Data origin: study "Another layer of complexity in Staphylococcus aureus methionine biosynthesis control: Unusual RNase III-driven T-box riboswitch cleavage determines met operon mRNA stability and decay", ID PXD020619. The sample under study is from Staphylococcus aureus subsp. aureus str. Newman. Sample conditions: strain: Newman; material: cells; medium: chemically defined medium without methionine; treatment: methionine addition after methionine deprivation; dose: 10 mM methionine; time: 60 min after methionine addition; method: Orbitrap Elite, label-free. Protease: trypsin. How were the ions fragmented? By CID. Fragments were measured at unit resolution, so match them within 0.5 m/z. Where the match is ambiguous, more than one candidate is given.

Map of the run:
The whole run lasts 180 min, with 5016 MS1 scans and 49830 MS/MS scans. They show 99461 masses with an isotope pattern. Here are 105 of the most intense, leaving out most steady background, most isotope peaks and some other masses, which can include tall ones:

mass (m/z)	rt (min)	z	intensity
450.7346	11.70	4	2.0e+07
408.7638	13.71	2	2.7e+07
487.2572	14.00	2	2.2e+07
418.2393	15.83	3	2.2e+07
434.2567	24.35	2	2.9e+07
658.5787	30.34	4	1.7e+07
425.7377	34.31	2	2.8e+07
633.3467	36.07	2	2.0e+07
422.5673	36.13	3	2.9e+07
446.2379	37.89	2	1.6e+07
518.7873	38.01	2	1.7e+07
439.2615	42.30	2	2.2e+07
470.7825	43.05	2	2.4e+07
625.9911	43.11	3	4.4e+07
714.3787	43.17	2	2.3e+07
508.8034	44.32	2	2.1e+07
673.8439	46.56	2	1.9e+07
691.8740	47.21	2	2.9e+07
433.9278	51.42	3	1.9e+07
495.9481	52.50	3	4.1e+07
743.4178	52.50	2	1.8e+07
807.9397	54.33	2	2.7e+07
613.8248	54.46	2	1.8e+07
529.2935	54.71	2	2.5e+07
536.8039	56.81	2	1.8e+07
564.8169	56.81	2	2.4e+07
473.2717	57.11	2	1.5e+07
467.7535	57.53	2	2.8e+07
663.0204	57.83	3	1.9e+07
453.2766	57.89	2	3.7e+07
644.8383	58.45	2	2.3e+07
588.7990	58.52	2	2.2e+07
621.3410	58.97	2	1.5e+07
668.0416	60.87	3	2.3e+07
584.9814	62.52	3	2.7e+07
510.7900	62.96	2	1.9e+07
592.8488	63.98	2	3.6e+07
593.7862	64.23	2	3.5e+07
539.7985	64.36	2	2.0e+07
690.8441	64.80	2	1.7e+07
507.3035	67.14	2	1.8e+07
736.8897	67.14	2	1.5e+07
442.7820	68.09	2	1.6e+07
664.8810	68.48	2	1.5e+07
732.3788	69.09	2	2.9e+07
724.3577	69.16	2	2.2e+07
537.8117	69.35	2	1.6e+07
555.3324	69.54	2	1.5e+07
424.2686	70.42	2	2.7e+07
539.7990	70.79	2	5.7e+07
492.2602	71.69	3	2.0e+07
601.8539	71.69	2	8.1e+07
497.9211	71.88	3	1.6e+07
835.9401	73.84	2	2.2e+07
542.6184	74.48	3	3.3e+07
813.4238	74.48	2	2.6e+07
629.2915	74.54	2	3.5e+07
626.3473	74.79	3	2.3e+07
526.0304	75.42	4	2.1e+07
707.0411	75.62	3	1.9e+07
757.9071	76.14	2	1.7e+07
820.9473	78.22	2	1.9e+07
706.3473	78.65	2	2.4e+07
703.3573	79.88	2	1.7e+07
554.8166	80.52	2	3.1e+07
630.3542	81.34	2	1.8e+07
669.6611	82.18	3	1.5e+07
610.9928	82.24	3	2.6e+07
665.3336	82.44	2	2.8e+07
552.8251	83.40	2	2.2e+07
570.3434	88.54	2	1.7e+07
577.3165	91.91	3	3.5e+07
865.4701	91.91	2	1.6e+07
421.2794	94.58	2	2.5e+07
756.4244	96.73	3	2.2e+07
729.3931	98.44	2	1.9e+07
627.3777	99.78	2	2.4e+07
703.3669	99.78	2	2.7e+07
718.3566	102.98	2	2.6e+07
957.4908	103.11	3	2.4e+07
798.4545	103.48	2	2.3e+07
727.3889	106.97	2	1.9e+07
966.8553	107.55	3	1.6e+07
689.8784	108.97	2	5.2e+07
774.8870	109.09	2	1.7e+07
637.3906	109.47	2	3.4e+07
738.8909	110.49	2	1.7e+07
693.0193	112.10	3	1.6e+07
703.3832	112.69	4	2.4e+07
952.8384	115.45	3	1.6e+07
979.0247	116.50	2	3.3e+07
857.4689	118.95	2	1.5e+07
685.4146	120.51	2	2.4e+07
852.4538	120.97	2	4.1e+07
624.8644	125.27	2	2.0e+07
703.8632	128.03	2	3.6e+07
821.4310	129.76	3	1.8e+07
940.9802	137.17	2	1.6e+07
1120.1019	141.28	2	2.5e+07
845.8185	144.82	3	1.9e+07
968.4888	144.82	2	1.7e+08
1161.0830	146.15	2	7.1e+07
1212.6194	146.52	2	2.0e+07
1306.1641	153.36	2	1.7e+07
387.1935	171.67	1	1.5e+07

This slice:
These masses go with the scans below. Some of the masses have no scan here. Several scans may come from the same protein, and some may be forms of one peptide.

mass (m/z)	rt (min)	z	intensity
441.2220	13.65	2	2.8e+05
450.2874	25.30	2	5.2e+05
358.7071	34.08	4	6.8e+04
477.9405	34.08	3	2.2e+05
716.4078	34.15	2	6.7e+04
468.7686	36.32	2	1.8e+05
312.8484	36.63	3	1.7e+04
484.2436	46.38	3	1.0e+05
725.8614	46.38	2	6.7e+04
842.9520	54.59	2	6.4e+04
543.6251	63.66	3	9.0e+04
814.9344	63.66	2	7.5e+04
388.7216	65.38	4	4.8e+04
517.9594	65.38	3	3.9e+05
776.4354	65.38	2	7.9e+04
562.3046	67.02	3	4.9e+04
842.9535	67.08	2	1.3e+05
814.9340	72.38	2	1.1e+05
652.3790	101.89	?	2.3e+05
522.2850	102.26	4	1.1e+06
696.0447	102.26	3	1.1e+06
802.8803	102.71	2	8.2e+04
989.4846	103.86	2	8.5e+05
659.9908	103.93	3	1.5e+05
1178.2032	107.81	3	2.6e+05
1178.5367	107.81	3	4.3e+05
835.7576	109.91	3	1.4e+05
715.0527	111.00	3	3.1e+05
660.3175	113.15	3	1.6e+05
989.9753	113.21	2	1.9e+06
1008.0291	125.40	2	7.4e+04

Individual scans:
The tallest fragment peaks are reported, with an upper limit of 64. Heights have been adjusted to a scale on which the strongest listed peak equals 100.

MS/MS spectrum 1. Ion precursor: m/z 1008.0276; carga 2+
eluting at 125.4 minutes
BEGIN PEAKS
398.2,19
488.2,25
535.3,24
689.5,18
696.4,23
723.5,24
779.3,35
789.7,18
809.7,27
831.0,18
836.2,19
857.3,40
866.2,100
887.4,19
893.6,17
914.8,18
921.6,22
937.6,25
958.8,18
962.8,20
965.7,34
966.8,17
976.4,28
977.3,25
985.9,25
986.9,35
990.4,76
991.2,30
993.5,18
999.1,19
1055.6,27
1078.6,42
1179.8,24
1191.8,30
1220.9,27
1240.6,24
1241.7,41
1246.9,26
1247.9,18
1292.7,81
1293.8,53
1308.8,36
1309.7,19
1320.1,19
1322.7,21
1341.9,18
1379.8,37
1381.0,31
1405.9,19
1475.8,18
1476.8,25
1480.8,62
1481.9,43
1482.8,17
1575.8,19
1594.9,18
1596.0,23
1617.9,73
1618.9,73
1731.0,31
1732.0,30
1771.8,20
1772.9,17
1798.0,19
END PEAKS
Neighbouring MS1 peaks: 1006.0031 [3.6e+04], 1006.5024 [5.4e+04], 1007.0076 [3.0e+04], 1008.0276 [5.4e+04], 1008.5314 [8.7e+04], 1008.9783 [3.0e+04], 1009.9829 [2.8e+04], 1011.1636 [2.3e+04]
Sequence: (cam)-VQHLTAEEIIQYISDAK - weak; VQH(cam)LTAEEIIQYISDAK - very weak
These differ only in where the modification sits.
What each peak is, assuming the first: 535.3 (b4), 689.5 (b6-H2O), 696.4 (y6), 866.2 (y15(2+)), 937.6 (y8), 999.1 (prec-H2O(2+)), 1078.6 (b9), 1179.8 (y10), 1191.8 (b10), 1308.8 (y11), 1309.7 (y11+i), 1379.8 (y12), 1381.0 (y12+i), 1480.8 (y13), 1481.9 (y13+i), 1575.8 (y14-H2O), 1596.0 (b13), 1731.0 (y15), 1732.0 (y15+i), 1798.0 (b15)

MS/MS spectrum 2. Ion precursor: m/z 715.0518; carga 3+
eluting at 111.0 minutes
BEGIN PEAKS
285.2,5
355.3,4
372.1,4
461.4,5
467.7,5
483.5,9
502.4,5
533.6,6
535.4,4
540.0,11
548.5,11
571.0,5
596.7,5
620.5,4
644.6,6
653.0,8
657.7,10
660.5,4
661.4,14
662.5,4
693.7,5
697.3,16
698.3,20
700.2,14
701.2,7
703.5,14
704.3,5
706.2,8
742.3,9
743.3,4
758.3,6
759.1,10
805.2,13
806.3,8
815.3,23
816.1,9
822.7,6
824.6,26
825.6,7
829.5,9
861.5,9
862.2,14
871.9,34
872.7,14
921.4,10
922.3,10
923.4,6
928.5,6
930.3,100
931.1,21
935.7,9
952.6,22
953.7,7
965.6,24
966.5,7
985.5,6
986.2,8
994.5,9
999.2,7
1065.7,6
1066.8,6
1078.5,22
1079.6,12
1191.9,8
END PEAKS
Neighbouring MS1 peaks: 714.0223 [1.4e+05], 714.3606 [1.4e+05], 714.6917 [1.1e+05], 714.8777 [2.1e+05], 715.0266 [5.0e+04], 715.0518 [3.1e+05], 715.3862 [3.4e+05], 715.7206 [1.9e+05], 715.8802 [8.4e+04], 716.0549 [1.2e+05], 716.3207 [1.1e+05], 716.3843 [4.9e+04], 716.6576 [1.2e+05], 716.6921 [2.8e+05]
Sequence: (cam)-VQHLTAEEIIQYISDAKK - moderate
What each peak is: 285.2 (b2), 461.4 (y4), 483.5 (b8(2+)), 535.4 (b4), 540.0 (b9(2+)), 548.5 (y5), 660.5 (b11(2+)), 661.4 (y6), 662.5 (y6+i), 742.3 (b12(2+)), 805.2 (y14(2+)), 824.6 (y7), 825.6 (y7+i), 861.5 (y15(2+)), 930.3 (y16(2+)), 952.6 (y8), 953.7 (y8+i), 965.6 (b8), 966.5 (b8+i), 994.5 (y17(2+)), 999.2 (b17(2+)), 1065.7 (y9), 1078.5 (b9), 1079.6 (b9+i)

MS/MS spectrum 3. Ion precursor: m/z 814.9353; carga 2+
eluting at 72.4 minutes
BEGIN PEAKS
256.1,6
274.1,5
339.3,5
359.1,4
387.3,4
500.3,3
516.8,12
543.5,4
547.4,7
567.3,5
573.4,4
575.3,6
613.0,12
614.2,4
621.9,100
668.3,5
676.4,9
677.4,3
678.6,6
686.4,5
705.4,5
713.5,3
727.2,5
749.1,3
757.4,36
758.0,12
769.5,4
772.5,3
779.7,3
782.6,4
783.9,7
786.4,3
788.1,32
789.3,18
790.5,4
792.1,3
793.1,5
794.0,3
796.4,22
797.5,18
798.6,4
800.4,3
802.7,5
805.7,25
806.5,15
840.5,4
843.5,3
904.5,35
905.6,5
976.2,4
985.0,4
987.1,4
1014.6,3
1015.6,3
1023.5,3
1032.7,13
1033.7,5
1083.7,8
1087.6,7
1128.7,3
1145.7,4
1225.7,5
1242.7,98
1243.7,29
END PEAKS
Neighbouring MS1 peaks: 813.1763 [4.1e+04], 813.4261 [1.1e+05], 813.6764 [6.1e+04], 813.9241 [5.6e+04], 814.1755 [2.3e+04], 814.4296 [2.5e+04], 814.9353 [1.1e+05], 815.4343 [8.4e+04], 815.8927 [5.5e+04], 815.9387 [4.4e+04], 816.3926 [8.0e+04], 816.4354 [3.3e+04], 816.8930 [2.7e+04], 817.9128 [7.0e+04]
Sequence: N(deam)SAIPLKDLTNTNAR - very strong
What each peak is: 256.1 (b3-H2O), 274.1 (b3), 387.3 (b4), 516.8 (y9(2+)), 573.4 (y10(2+)), 575.3 (y5), 613.0 (y11-H2O(2+)), 621.9 (y11(2+)), 676.4 (y6), 677.4 (y6+i), 678.6 (y12(2+)), 757.4 (y14(2+)), 772.5 (y7-NH3), 805.7 (prec-H2O(2+)), 840.5 (b8), 904.5 (y8), 905.6 (y8+i), 1014.6 (y9-H2O), 1015.6 (y9-NH3), 1032.7 (y9), 1033.7 (y9+i), 1128.7 (y10-NH3), 1145.7 (y10), 1225.7 (y11-NH3), 1242.7 (y11), 1243.7 (y11+i)

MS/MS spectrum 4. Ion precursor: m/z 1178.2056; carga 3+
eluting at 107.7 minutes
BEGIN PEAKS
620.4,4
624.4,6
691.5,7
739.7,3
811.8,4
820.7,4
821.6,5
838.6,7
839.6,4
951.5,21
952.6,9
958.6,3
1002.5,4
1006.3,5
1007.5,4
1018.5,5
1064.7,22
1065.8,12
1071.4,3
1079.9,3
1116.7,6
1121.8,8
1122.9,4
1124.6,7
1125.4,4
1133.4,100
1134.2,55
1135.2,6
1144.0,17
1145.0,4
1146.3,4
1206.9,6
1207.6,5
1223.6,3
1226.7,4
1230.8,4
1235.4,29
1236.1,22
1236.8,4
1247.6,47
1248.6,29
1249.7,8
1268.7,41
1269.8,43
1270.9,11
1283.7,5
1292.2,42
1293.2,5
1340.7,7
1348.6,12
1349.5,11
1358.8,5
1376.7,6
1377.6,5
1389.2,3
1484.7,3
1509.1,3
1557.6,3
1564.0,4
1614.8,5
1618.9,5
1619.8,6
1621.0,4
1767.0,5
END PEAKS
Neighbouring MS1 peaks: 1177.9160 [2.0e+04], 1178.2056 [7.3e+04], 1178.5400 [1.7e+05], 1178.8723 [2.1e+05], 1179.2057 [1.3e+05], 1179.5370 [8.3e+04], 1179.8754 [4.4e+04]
Sequence: YKDQGFVILGFPC(cam)NQFGGQEPGSGEEAAQNC(cam)K - very strong
What each peak is: 620.4 (y5), 624.4 (y12(2+)), 691.5 (y6), 838.6 (b7), 839.6 (b7+i), 951.5 (b8), 952.6 (b8+i), 1064.7 (b9), 1065.8 (b9+i), 1121.8 (b10), 1122.9 (b10+i), 1133.4 (y21(2+)), 1144.0 (b20(2+)), 1235.4 (y23(2+)), 1247.6 (y12), 1248.6 (y12+i), 1268.7 (b11), 1376.7 (y13), 1377.6 (y13+i), 1564.0 (y29(2+))

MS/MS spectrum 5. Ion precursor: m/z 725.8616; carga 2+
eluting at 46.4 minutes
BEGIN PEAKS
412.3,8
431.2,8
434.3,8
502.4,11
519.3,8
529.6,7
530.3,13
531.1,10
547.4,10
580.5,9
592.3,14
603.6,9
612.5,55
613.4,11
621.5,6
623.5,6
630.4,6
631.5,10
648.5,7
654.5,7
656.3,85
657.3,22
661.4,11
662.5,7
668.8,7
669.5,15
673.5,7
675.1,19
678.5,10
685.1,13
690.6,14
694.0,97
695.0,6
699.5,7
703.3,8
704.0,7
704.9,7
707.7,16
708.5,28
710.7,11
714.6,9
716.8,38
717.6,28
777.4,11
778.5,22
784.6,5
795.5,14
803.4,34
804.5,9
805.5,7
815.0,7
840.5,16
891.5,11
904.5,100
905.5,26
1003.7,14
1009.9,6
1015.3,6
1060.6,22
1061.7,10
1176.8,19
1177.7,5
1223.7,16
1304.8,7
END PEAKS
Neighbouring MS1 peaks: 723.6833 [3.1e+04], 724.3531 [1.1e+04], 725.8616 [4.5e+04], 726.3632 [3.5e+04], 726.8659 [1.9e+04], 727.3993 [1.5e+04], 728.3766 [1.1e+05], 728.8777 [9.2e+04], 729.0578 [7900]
Sequence: LNYGVTFPM(ox)HQK - very strong
What each peak is: 412.3 (y3), 431.2 (b4-NH3), 502.4 (y8(2+)), 519.3 (a5), 530.3 (b5-NH3), 547.4 (b5), 612.5 (y10(2+)), 630.4 (b6-H2O), 631.5 (b6-NH3), 648.5 (b6), 656.3 (y5), 657.3 (y5+i), 669.5 (y11(2+)), 716.8 (prec-H2O(2+)), 777.4 (b7-H2O), 778.5 (b7-NH3), 795.5 (b7), 803.4 (y6), 804.5 (y6+i), 904.5 (y7), 905.5 (y7+i), 1003.7 (y8), 1060.6 (y9), 1061.7 (y9+i), 1176.8 (b10), 1177.7 (b10+i), 1223.7 (y10), 1304.8 (b11)

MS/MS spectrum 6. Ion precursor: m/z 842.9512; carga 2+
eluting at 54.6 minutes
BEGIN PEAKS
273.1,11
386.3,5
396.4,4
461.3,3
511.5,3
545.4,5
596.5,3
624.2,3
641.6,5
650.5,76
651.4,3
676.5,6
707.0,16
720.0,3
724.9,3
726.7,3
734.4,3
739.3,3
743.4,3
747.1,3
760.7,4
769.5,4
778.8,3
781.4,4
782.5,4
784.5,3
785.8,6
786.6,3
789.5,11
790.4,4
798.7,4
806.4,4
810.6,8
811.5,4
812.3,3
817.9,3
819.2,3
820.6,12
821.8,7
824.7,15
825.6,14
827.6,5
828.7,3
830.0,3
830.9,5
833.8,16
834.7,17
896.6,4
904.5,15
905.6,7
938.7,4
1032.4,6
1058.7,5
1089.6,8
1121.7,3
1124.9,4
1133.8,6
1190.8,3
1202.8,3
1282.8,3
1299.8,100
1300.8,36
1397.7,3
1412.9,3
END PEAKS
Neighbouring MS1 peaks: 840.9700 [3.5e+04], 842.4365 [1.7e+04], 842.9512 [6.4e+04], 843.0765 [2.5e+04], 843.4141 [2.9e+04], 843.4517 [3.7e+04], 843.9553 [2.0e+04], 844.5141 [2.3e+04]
Against scan 3, this peptide measures about 56.03 Da heavier. Recurring here: that scan's y6 and y8. Moved by the same mass, divided by the ion's charge: scan 3's b8 to 896.6, y12(2+) to 707.0.
Sequence: NSAIPLK(cam)DLTNTNAR - strong
What each peak is: 273.1 (b3), 386.3 (b4), 461.3 (y4), 545.4 (y9(2+)), 596.5 (b6), 650.5 (y11(2+)), 676.5 (y6), 707.0 (y12(2+)), 781.4 (b7), 789.5 (y7), 790.4 (y7+i), 833.8 (prec-H2O(2+)), 896.6 (b8), 904.5 (y8), 905.6 (y8+i), 1089.6 (y9), 1202.8 (y10), 1282.8 (y11-NH3), 1299.8 (y11), 1300.8 (y11+i), 1412.9 (y12)

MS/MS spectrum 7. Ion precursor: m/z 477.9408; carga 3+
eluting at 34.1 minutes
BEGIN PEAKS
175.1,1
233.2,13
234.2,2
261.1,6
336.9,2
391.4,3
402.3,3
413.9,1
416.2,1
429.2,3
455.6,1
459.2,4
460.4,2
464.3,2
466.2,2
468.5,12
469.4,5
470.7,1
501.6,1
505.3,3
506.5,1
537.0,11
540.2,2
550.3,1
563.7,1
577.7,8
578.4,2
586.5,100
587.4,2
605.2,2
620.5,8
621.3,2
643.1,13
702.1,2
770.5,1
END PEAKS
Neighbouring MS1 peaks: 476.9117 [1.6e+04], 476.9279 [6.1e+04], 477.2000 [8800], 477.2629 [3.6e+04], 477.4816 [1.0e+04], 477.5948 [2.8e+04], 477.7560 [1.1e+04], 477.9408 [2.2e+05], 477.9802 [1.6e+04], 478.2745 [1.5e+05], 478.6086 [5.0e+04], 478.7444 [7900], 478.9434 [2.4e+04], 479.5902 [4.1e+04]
Sequence: FLVDREGNVVKR - very strong
What each peak is: 233.2 (a2), 261.1 (b2), 336.9 (y6(2+)), 391.4 (y10(3+)), 402.3 (y3), 429.2 (y11(3+)), 537.0 (y9(2+)), 577.7 (y10-H2O(2+) or y10-NH3(2+)), 586.5 (y10(2+)), 620.5 (b11-H2O(2+)), 643.1 (y11(2+))

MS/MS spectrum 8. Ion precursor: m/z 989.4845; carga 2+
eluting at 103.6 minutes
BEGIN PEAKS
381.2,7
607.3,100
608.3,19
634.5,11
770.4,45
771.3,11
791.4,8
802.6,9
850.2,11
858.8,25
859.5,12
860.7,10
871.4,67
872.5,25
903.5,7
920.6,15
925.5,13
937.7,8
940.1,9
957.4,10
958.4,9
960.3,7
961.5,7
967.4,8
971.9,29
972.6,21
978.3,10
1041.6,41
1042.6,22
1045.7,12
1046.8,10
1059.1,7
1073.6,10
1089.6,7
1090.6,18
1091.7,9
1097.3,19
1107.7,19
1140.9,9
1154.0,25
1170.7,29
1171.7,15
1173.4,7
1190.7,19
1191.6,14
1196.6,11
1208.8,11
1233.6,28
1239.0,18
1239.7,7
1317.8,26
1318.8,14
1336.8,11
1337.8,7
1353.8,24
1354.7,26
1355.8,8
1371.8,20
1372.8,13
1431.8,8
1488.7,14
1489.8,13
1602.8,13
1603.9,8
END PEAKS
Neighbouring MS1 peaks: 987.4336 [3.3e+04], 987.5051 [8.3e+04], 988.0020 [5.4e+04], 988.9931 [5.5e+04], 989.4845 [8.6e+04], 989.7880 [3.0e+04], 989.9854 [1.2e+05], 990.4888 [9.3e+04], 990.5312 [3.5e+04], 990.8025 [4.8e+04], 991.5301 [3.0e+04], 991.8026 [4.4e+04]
Sequence: VYLNGNFEGITYPESFK - very strong
What each peak is: 381.2 (y3), 607.3 (y5), 608.3 (y5+i), 770.4 (y6), 771.3 (y6+i), 791.4 (b7-NH3), 858.8 (y15(2+)), 871.4 (y7), 872.5 (y7+i), 920.6 (b8-NH3), 937.7 (b8), 940.1 (y16(2+)), 967.4 (y8-NH3), 1041.6 (y9), 1042.6 (y9+i), 1089.6 (b10-H2O), 1090.6 (b10-NH3), 1091.7 (b10-NH3+i), 1107.7 (b10), 1170.7 (y10), 1171.7 (y10+i), 1190.7 (b11-H2O), 1208.8 (b11), 1317.8 (y11), 1318.8 (y11+i), 1353.8 (b12-H2O), 1354.7 (b12-NH3), 1355.8 (b12-NH3+i), 1371.8 (b12), 1372.8 (b12+i), 1431.8 (y12), 1488.7 (y13), 1489.8 (y13+i), 1602.8 (y14), 1603.9 (y14+i)

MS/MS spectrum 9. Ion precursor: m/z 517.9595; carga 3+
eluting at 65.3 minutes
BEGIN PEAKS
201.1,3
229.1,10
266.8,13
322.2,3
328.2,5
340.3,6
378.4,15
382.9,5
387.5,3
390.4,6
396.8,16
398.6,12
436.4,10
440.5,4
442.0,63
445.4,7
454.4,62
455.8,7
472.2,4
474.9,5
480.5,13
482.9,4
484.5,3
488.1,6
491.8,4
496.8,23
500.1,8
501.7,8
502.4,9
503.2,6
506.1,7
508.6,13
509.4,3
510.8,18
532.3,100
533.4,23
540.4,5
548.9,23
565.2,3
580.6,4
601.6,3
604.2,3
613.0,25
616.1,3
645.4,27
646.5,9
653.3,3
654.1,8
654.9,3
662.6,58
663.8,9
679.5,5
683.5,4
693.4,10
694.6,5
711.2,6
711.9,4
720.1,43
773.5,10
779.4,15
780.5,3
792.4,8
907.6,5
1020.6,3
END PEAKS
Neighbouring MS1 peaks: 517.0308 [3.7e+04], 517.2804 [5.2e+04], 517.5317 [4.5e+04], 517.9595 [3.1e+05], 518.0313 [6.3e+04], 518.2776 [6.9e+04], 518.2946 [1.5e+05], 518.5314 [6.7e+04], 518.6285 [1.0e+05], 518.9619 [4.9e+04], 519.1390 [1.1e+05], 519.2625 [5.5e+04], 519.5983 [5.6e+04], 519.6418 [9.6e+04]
Sequence: IDVKGEHQLPLFR - very strong
What each peak is: 201.1 (a2), 229.1 (b2), 266.8 (y4(2+)), 322.2 (y2), 328.2 (b3), 390.4 (b7(2+)), 442.0 (y11(3+)), 454.4 (b8(2+)), 455.8 (y7(2+)), 480.5 (y12(3+)), 510.8 (b9(2+)), 532.3 (y4), 533.4 (y4+i), 548.9 (y9(2+)), 613.0 (y10(2+)), 616.1 (b11(2+)), 645.4 (y5), 646.5 (y5+i), 662.6 (y11(2+)), 720.1 (y12(2+)), 773.5 (y6), 779.4 (b7), 780.5 (b7+i), 907.6 (b8), 1020.6 (b9)

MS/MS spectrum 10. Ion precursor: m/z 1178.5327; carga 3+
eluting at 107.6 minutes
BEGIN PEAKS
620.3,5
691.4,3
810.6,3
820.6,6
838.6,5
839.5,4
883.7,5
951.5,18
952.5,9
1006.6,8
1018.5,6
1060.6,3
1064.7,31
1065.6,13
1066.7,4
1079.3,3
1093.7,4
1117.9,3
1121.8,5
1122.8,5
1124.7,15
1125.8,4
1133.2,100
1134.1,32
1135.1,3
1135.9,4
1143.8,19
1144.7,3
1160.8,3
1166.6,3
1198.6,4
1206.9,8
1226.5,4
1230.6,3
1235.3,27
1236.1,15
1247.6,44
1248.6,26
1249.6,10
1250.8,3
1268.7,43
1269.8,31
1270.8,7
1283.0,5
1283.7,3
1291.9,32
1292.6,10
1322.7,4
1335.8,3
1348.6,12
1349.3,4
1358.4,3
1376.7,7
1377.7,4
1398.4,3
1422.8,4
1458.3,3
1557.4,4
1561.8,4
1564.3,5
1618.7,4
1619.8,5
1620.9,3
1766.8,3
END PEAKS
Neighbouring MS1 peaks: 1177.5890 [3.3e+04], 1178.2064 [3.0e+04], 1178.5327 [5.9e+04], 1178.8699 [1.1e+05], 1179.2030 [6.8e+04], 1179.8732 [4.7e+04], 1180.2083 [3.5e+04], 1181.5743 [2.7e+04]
Sequence: YKDQGFVILGFPC(cam)N(deam)QFGGQEPGSGEEAAQNC(cam)K - weak; YKDQGFVILGFPC(cam)NQ(deam)FGGQEPGSGEEAAQNC(cam)K - very weak; YKDQGFVILGFPC(cam)NQFGGQ(deam)EPGSGEEAAQNC(cam)K - very weak
These differ only in where the modification sits.
What each peak is, assuming the first: 620.3 (y5), 691.4 (y6), 838.6 (b7), 883.7 (y17(2+)), 951.5 (b8), 952.5 (b8+i), 1006.6 (y9), 1064.7 (b9), 1065.6 (b9+i), 1121.8 (b10), 1133.2 (y21(2+)), 1206.9 (y22(2+)), 1230.6 (y12-NH3), 1235.3 (y23(2+)), 1247.6 (y12), 1248.6 (y12+i), 1268.7 (b11), 1269.8 (b11+i), 1291.9 (y24(2+)), 1348.6 (y25(2+) or b25-H2O(2+)), 1376.7 (y13), 1377.7 (y13+i), 1398.4 (y26(2+)), 1557.4 (b29(2+)), 1561.8 (y15), 1564.3 (y29(2+)), 1618.7 (y16), 1619.8 (y16+i)

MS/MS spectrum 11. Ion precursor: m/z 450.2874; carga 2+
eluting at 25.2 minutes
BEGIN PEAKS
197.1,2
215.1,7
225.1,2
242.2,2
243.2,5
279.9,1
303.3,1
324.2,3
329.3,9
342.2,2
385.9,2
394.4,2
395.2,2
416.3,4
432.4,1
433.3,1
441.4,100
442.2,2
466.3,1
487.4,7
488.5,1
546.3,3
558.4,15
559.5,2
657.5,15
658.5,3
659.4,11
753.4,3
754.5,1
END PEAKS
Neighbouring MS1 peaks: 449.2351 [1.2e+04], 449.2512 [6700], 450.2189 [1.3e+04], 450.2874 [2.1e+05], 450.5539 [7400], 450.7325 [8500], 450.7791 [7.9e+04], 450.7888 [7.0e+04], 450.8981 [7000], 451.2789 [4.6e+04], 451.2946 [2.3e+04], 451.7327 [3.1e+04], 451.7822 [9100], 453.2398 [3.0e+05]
Sequence: EIVAALRK - very strong
What each peak is: 215.1 (a2), 243.2 (b2), 324.2 (b3-H2O), 329.3 (y6(2+)), 342.2 (b3), 385.9 (y7(2+)), 416.3 (y3), 441.4 (prec-H2O(2+)), 466.3 (b5-H2O), 487.4 (y4), 488.5 (y4+i), 558.4 (y5), 559.5 (y5+i), 657.5 (y6), 658.5 (y6+i), 753.4 (b7), 754.5 (b7+i)

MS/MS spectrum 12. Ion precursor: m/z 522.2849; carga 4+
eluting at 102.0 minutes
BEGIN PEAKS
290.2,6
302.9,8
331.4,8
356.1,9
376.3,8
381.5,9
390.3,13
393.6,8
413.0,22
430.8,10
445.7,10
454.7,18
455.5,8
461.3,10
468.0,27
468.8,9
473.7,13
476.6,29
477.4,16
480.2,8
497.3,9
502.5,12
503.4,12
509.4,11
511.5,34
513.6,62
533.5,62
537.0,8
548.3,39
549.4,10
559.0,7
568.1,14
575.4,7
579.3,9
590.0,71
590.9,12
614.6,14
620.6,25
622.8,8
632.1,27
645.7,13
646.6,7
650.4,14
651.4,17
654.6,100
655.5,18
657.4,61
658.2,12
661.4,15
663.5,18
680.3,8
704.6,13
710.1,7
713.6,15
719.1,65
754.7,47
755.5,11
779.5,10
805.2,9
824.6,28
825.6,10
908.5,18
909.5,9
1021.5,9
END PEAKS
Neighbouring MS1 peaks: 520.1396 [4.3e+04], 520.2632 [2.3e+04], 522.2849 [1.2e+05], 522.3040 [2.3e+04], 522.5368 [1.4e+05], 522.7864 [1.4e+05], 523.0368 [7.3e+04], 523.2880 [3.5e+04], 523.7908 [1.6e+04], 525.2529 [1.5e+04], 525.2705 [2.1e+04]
Sequence: VQHLTAEEIIQYISDAKK - very strong
What each peak is: 290.2 (b5(2+)), 331.4 (y6(2+)), 356.1 (y9(3+)), 390.3 (b7(2+)), 413.0 (y7(2+)), 454.7 (b8(2+)), 461.3 (y4), 511.5 (b9(2+)), 533.5 (y9(2+)), 537.0 (y14(3+)), 548.3 (y5), 549.4 (y5+i), 559.0 (b10-H2O(2+)), 568.1 (b10(2+)), 579.3 (b5), 590.0 (y10(2+)), 620.6 (y16(3+)), 622.8 (b11-H2O(2+)), 632.1 (b11(2+)), 650.4 (b6), 654.6 (y11(2+)), 661.4 (y6), 704.6 (b12-H2O(2+)), 710.1 (y12-H2O(2+)), 713.6 (b12(2+)), 719.1 (y12(2+)), 754.7 (y13(2+)), 779.5 (b7), 824.6 (y7), 825.6 (y7+i), 908.5 (b8), 909.5 (b8+i), 1021.5 (b9)

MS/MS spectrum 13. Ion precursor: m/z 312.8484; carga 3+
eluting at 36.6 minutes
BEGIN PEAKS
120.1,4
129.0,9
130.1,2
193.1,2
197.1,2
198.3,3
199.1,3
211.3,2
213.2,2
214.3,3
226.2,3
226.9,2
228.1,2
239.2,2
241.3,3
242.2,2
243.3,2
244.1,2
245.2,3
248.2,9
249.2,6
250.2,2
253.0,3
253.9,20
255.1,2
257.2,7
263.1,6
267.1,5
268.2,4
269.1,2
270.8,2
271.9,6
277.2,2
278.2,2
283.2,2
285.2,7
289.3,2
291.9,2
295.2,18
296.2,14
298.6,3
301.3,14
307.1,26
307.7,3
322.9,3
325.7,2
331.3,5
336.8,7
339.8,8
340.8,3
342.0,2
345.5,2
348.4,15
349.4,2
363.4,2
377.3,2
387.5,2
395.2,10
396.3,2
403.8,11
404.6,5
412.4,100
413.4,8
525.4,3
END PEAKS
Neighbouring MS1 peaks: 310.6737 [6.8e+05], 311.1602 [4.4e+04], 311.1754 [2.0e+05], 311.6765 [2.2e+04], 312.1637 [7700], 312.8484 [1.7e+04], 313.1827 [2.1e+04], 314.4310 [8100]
Sequence: IKWNFTK - very strong
What each peak is: 120.1 (immonium F), 129.0 (y1-H2O), 248.2 (y2), 307.1 (prec-H2O(3+)), 348.4 (y5(2+)), 395.2 (y3), 396.3 (y3+i), 412.4 (y6(2+))

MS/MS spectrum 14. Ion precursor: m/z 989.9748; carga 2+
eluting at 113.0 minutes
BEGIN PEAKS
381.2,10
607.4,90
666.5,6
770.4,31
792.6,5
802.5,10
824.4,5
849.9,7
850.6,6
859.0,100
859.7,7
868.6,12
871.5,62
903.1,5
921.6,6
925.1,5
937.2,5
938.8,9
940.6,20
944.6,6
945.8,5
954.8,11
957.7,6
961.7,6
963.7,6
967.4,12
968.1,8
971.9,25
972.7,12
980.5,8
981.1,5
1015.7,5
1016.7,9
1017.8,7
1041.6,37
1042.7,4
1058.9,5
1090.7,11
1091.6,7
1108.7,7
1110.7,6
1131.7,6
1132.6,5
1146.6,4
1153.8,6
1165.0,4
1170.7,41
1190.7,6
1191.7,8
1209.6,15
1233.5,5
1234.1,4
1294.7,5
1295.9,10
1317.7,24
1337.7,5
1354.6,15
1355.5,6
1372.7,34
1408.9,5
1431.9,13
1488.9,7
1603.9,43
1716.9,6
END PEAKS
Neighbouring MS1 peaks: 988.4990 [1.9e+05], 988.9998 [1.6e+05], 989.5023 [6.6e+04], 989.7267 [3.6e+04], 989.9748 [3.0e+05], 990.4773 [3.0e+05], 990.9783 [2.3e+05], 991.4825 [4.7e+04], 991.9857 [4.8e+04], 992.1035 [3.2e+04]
Relative to scan 8, the neutral mass is about 0.98 Da heavier. Shared peaks include scan 8's y7, y9, y10, y11, y12, y13, y15(2+) and y16(2+).
Sequence: VYLN(deam)GNFEGITYPESFK - very strong
What each peak is: 381.2 (y3), 607.4 (y5), 770.4 (y6), 802.5 (y14(2+)), 859.0 (y15(2+)), 871.5 (y7), 921.6 (b8-NH3), 940.6 (y16(2+)), 981.1 (prec-H2O(2+)), 1041.6 (y9), 1042.7 (y9+i), 1090.7 (b10-H2O), 1108.7 (b10), 1170.7 (y10), 1191.7 (b11-H2O), 1209.6 (b11), 1317.7 (y11), 1354.6 (b12-H2O), 1355.5 (b12-H2O+i), 1372.7 (b12), 1431.9 (y12), 1488.9 (y13), 1603.9 (y14), 1716.9 (y15)

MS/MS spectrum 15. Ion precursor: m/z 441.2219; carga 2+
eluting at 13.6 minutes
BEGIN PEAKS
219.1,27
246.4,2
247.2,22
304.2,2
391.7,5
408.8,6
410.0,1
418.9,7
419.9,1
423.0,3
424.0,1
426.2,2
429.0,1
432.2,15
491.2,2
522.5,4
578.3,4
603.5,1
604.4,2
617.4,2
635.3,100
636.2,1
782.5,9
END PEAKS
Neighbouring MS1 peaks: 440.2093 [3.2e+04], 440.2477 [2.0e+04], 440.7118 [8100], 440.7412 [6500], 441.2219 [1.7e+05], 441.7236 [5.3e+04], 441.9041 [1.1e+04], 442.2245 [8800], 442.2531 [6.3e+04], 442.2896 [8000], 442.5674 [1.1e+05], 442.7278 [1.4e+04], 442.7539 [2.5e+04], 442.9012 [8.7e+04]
Sequence: VFGSEQSK - very strong
What each peak is: 219.1 (a2), 246.4 (y4(2+)), 247.2 (b2), 304.2 (b3), 391.7 (y7(2+)), 432.2 (prec-H2O(2+)), 491.2 (y4), 578.3 (y5), 617.4 (y6-H2O), 635.3 (y6), 636.2 (y6+i), 782.5 (y7)

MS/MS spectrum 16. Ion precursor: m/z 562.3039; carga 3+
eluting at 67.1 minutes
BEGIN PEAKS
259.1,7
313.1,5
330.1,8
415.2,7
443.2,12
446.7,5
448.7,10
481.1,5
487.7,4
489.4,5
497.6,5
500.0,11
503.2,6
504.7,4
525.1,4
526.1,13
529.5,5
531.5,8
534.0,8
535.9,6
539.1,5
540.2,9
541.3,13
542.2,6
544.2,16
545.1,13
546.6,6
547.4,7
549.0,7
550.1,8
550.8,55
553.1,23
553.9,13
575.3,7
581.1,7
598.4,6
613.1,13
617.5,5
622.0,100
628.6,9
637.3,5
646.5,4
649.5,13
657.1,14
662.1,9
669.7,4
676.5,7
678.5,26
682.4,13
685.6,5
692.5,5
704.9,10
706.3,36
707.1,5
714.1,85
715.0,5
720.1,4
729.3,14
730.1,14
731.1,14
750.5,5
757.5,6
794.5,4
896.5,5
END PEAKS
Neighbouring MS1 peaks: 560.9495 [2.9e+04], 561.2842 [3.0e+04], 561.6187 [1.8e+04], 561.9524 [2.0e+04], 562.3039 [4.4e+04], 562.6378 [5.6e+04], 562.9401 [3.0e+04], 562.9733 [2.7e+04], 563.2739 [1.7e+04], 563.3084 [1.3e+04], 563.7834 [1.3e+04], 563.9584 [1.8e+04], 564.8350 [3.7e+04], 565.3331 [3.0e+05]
Compared with scan 3, the neutral mass is about 56.03 Da heavier. Shared peaks include that scan's y5, y6, y11(2+), y12(2+) and y14(2+). Moved by the same mass: that scan's b3 to 330.1, b4 to 443.2, b8 to 896.5.
Sequence: (cam)-NSAIPLKDLTNTNAR - strong
What each peak is: 259.1 (b2), 313.1 (b3-NH3), 330.1 (b3), 443.2 (b4), 448.7 (b8(2+)), 540.2 (b5), 575.3 (y5), 613.1 (b11(2+) or y11-H2O(2+)), 622.0 (y11(2+)), 676.5 (y6), 678.5 (y12(2+)), 704.9 (y13-H2O(2+)), 714.1 (y13(2+)), 757.5 (y14(2+)), 896.5 (b8)

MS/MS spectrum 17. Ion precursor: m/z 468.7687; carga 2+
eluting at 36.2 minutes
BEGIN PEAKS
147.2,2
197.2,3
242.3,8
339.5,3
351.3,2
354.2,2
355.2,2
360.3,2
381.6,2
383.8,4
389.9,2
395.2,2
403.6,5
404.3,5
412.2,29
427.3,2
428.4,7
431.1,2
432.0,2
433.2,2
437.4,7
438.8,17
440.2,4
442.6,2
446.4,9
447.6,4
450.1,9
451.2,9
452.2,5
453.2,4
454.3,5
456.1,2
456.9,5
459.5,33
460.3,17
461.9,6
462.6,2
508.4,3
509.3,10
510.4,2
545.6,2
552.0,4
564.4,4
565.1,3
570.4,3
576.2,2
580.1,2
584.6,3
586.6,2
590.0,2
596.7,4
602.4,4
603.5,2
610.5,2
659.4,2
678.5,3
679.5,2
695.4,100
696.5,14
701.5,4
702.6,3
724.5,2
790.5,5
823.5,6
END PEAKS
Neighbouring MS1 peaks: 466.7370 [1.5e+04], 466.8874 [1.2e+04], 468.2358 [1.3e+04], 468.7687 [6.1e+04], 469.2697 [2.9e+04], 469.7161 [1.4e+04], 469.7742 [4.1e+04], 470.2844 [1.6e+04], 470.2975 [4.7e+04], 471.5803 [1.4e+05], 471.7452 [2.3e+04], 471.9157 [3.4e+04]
Sequence: IKWNFTK - strong
What each peak is: 147.2 (y1), 242.3 (b2), 395.2 (y3), 412.2 (y6(2+)), 428.4 (b3), 459.5 (prec-H2O(2+)), 509.3 (y4), 510.4 (y4+i), 678.5 (y5-NH3), 695.4 (y5), 696.5 (y5+i), 790.5 (b6), 823.5 (y6)

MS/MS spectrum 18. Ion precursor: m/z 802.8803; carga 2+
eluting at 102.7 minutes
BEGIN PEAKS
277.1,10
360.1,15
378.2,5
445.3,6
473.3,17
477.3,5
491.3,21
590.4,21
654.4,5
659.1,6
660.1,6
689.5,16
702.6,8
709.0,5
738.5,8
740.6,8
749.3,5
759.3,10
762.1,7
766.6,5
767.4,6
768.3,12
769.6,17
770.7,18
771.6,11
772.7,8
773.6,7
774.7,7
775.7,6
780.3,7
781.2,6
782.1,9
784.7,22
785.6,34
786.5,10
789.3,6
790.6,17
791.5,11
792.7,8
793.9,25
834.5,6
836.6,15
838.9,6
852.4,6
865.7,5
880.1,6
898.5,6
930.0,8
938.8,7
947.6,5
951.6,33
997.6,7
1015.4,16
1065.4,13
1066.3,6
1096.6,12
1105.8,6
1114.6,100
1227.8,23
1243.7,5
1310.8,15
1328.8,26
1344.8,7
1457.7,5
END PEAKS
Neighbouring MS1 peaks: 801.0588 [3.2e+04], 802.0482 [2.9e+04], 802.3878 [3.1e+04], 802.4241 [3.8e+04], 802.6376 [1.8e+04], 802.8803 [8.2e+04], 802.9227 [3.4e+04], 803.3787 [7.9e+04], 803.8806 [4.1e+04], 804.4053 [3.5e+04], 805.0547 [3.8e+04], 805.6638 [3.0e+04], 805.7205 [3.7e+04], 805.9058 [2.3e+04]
Sequence: M(ox)ETIYDFVVETNK - very strong
What each peak is: 277.1 (b2), 360.1 (b3-H2O), 378.2 (b3), 473.3 (b4-H2O or y4-H2O), 491.3 (b4 or y4), 590.4 (y5), 654.4 (b5), 689.5 (y6), 793.9 (prec-H2O(2+)), 836.6 (y7), 898.5 (b7-H2O), 951.6 (y8), 997.6 (b8-H2O), 1015.4 (b8), 1096.6 (b9-H2O or y9-H2O), 1114.6 (y9), 1227.8 (y10), 1243.7 (b10), 1310.8 (y11-H2O), 1328.8 (y11), 1344.8 (b11), 1457.7 (y12)

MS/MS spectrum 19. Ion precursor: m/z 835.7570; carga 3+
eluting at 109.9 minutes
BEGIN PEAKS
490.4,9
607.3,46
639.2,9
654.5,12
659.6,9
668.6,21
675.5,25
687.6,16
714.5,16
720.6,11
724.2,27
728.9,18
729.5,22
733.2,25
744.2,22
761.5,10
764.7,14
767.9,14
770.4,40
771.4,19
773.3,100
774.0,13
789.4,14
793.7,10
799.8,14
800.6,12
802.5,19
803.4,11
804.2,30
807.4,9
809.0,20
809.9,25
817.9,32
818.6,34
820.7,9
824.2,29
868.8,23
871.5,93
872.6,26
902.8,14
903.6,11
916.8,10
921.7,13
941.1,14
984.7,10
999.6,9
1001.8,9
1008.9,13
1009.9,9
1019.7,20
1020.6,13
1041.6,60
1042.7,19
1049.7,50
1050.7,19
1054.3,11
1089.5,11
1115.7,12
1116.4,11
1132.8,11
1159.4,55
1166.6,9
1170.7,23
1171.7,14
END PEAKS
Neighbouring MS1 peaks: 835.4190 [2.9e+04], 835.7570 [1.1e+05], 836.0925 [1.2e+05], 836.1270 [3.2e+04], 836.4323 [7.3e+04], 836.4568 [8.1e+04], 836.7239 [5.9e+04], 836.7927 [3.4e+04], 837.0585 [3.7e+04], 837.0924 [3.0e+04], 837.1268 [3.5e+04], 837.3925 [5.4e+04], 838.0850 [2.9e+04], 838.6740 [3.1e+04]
Relative to scan 14, the neutral mass is about 526.31 Da heavier. Shared peaks include scan 14's y5, y6, y7, y9, y10 and y14(2+).
Sequence: STPIKVYLN(deam)GNFEGITYPESFK - moderate; STPIKVYLNGN(deam)FEGITYPESFK - very weak
These differ only in where the modification sits.
What each peak is, assuming the first: 607.3 (y5), 659.6 (y11(2+) or b12-H2O(2+)), 668.6 (b12(2+)), 733.2 (b13(2+)), 761.5 (b14(2+)), 770.4 (y6), 771.4 (y6+i), 773.3 (y20(3+)), 802.5 (y14(2+)), 817.9 (b15(2+)), 868.8 (b16(2+)), 871.5 (y7), 872.6 (y7+i), 984.7 (y8), 999.6 (b9-H2O), 1041.6 (y9), 1042.7 (y9+i), 1054.3 (y18(2+) or b19-H2O(2+)), 1159.4 (y20(2+)), 1170.7 (y10), 1171.7 (y10+i)

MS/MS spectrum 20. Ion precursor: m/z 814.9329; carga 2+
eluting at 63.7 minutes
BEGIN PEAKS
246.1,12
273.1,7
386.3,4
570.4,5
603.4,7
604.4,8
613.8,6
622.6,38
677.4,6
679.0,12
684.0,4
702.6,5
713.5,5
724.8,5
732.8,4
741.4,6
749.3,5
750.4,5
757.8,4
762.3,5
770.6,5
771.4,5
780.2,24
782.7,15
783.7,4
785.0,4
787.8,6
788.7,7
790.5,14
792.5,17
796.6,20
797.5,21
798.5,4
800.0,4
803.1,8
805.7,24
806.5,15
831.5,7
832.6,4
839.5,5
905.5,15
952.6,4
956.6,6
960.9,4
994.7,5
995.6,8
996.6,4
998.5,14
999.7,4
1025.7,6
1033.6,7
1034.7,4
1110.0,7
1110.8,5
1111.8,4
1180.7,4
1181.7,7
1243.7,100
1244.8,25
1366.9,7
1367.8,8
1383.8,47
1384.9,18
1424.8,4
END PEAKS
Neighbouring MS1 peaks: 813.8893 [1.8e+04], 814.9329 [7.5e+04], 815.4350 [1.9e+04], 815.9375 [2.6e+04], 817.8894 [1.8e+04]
Relative to scan 6, this peptide measures about 56.04 Da lighter. Recurring here: scan 6's b3 and b4. Shifted by that mass, divided by the ion's charge: that scan's y9 to 1033.6, y11 to 1243.7, y11(2+) to 622.6, y12(2+) to 679.0.
Sequence: NSAIPLKDLTNTN(deam)AR - very strong
What each peak is: 246.1 (y2), 273.1 (b3), 386.3 (b4), 622.6 (y11(2+)), 677.4 (y6), 679.0 (y12(2+)), 790.5 (y7), 805.7 (prec-H2O(2+)), 839.5 (b8), 905.5 (y8), 952.6 (b9), 1025.7 (a10), 1033.6 (y9), 1034.7 (y9+i), 1243.7 (y11), 1244.8 (y11+i), 1383.8 (b13), 1384.9 (b13+i)

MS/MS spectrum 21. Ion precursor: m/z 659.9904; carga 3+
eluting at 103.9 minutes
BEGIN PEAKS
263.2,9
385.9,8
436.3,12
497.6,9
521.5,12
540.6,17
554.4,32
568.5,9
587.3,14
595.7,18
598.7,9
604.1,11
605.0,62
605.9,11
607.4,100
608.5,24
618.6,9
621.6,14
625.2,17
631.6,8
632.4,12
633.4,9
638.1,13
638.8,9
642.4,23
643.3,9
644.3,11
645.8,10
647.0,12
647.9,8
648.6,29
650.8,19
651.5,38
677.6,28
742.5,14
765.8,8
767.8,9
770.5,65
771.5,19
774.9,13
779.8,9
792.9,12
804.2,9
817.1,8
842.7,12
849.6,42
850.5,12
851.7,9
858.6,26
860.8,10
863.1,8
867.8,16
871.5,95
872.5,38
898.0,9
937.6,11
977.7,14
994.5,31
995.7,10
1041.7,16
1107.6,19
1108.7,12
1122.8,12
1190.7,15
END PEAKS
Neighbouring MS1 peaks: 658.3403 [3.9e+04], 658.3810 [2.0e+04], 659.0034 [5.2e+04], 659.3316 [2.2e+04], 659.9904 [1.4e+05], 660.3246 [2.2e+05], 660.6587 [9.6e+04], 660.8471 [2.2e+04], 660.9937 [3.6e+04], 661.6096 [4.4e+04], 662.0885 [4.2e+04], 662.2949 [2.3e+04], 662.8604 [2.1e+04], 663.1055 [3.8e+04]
The same neutral mass as scan 8, at another charge and at about the same time. Recurring here: scan 8's b8, b10, y5, y6, y7, y9 and y15(2+).
Sequence: VYLNGNFEGITYPESFK - strong
What each peak is: 263.2 (b2), 385.9 (y6(2+)), 436.3 (y7(2+)), 521.5 (y9(2+)), 554.4 (b10(2+)), 605.0 (b11(2+)), 607.4 (y5), 608.5 (y5+i), 644.3 (b6-NH3), 770.5 (y6), 771.5 (y6+i), 849.6 (y15-H2O(2+)), 858.6 (y15(2+)), 871.5 (y7), 872.5 (y7+i), 937.6 (b8), 994.5 (b9), 995.7 (b9+i), 1041.7 (y9), 1107.6 (b10), 1108.7 (b10+i), 1190.7 (b11-H2O)

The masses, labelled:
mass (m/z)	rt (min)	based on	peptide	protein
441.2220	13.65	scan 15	VFGSEQSK	dapH
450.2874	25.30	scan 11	EIVAALRK	dapH
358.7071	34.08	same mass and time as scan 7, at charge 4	FLVDREGNVVKR	bsaA
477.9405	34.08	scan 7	FLVDREGNVVKR	bsaA
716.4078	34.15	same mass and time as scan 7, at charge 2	FLVDREGNVVKR	bsaA
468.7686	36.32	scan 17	IKWNFTK	bsaA
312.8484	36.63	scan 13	IKWNFTK	bsaA
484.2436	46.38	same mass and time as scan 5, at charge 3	LNYGVTFPM(ox)HQK	bsaA
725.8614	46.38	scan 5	LNYGVTFPM(ox)HQK	bsaA
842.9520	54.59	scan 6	NSAIPLK(cam)DLTNTNAR	dapH
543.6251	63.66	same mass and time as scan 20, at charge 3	NSAIPLKDLTNTN(deam)AR	dapH
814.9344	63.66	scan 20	NSAIPLKDLTNTN(deam)AR	dapH
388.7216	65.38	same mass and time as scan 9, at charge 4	IDVKGEHQLPLFR	bsaA
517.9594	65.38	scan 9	IDVKGEHQLPLFR	bsaA
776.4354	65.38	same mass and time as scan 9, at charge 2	IDVKGEHQLPLFR	bsaA
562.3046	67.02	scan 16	(cam)-NSAIPLKDLTNTNAR	dapH
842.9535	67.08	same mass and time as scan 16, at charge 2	(cam)-NSAIPLKDLTNTNAR	dapH
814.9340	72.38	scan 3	N(deam)SAIPLKDLTNTNAR	dapH
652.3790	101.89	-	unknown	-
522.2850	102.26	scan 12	VQHLTAEEIIQYISDAKK	dapH
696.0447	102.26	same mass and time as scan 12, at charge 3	VQHLTAEEIIQYISDAKK	dapH
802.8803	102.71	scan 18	M(ox)ETIYDFVVETNK	bsaA
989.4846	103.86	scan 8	VYLNGNFEGITYPESFK	dapH
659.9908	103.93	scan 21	VYLNGNFEGITYPESFK	dapH
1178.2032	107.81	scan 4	YKDQGFVILGFPC(cam)NQFGGQEPGSGEEAAQNC(cam)K	bsaA
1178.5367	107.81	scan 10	YKDQGFVILGFPC(cam)N(deam)QFGGQEPGSGEEAAQNC(cam)K (site uncertain)	bsaA
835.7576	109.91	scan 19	STPIKVYLN(deam)GNFEGITYPESFK (site uncertain)	dapH
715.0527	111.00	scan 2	(cam)-VQHLTAEEIIQYISDAKK (uncertain)	dapH, if the peptide is right
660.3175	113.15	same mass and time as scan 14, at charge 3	VYLN(deam)GNFEGITYPESFK	dapH
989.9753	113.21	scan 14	VYLN(deam)GNFEGITYPESFK	dapH
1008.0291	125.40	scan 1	(cam)-VQHLTAEEIIQYISDAK (only a guess)	dapH, if the peptide is right

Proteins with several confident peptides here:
- Scans 3, 6, 8, 11, 12, 14, 15, 16, 19, 20 and 21: 6 peptides of 2,3,4,5-tetrahydropyridine-2,6-dicarboxylate N-acetyltransferase (dapH, Q9EZ10). These scans cover residues 2-49, 80-94 and 229-236 of its 239 residues. Scans 1 and 2 may belong here too.
- Scans 4, 5, 7, 9, 10, 13, 17 and 18: 6 peptides of Glutathione peroxidase homolog BsaA (bsaA, P64290). These scans cover residues 1-13, 52-108 and 122-140 of its 158 residues.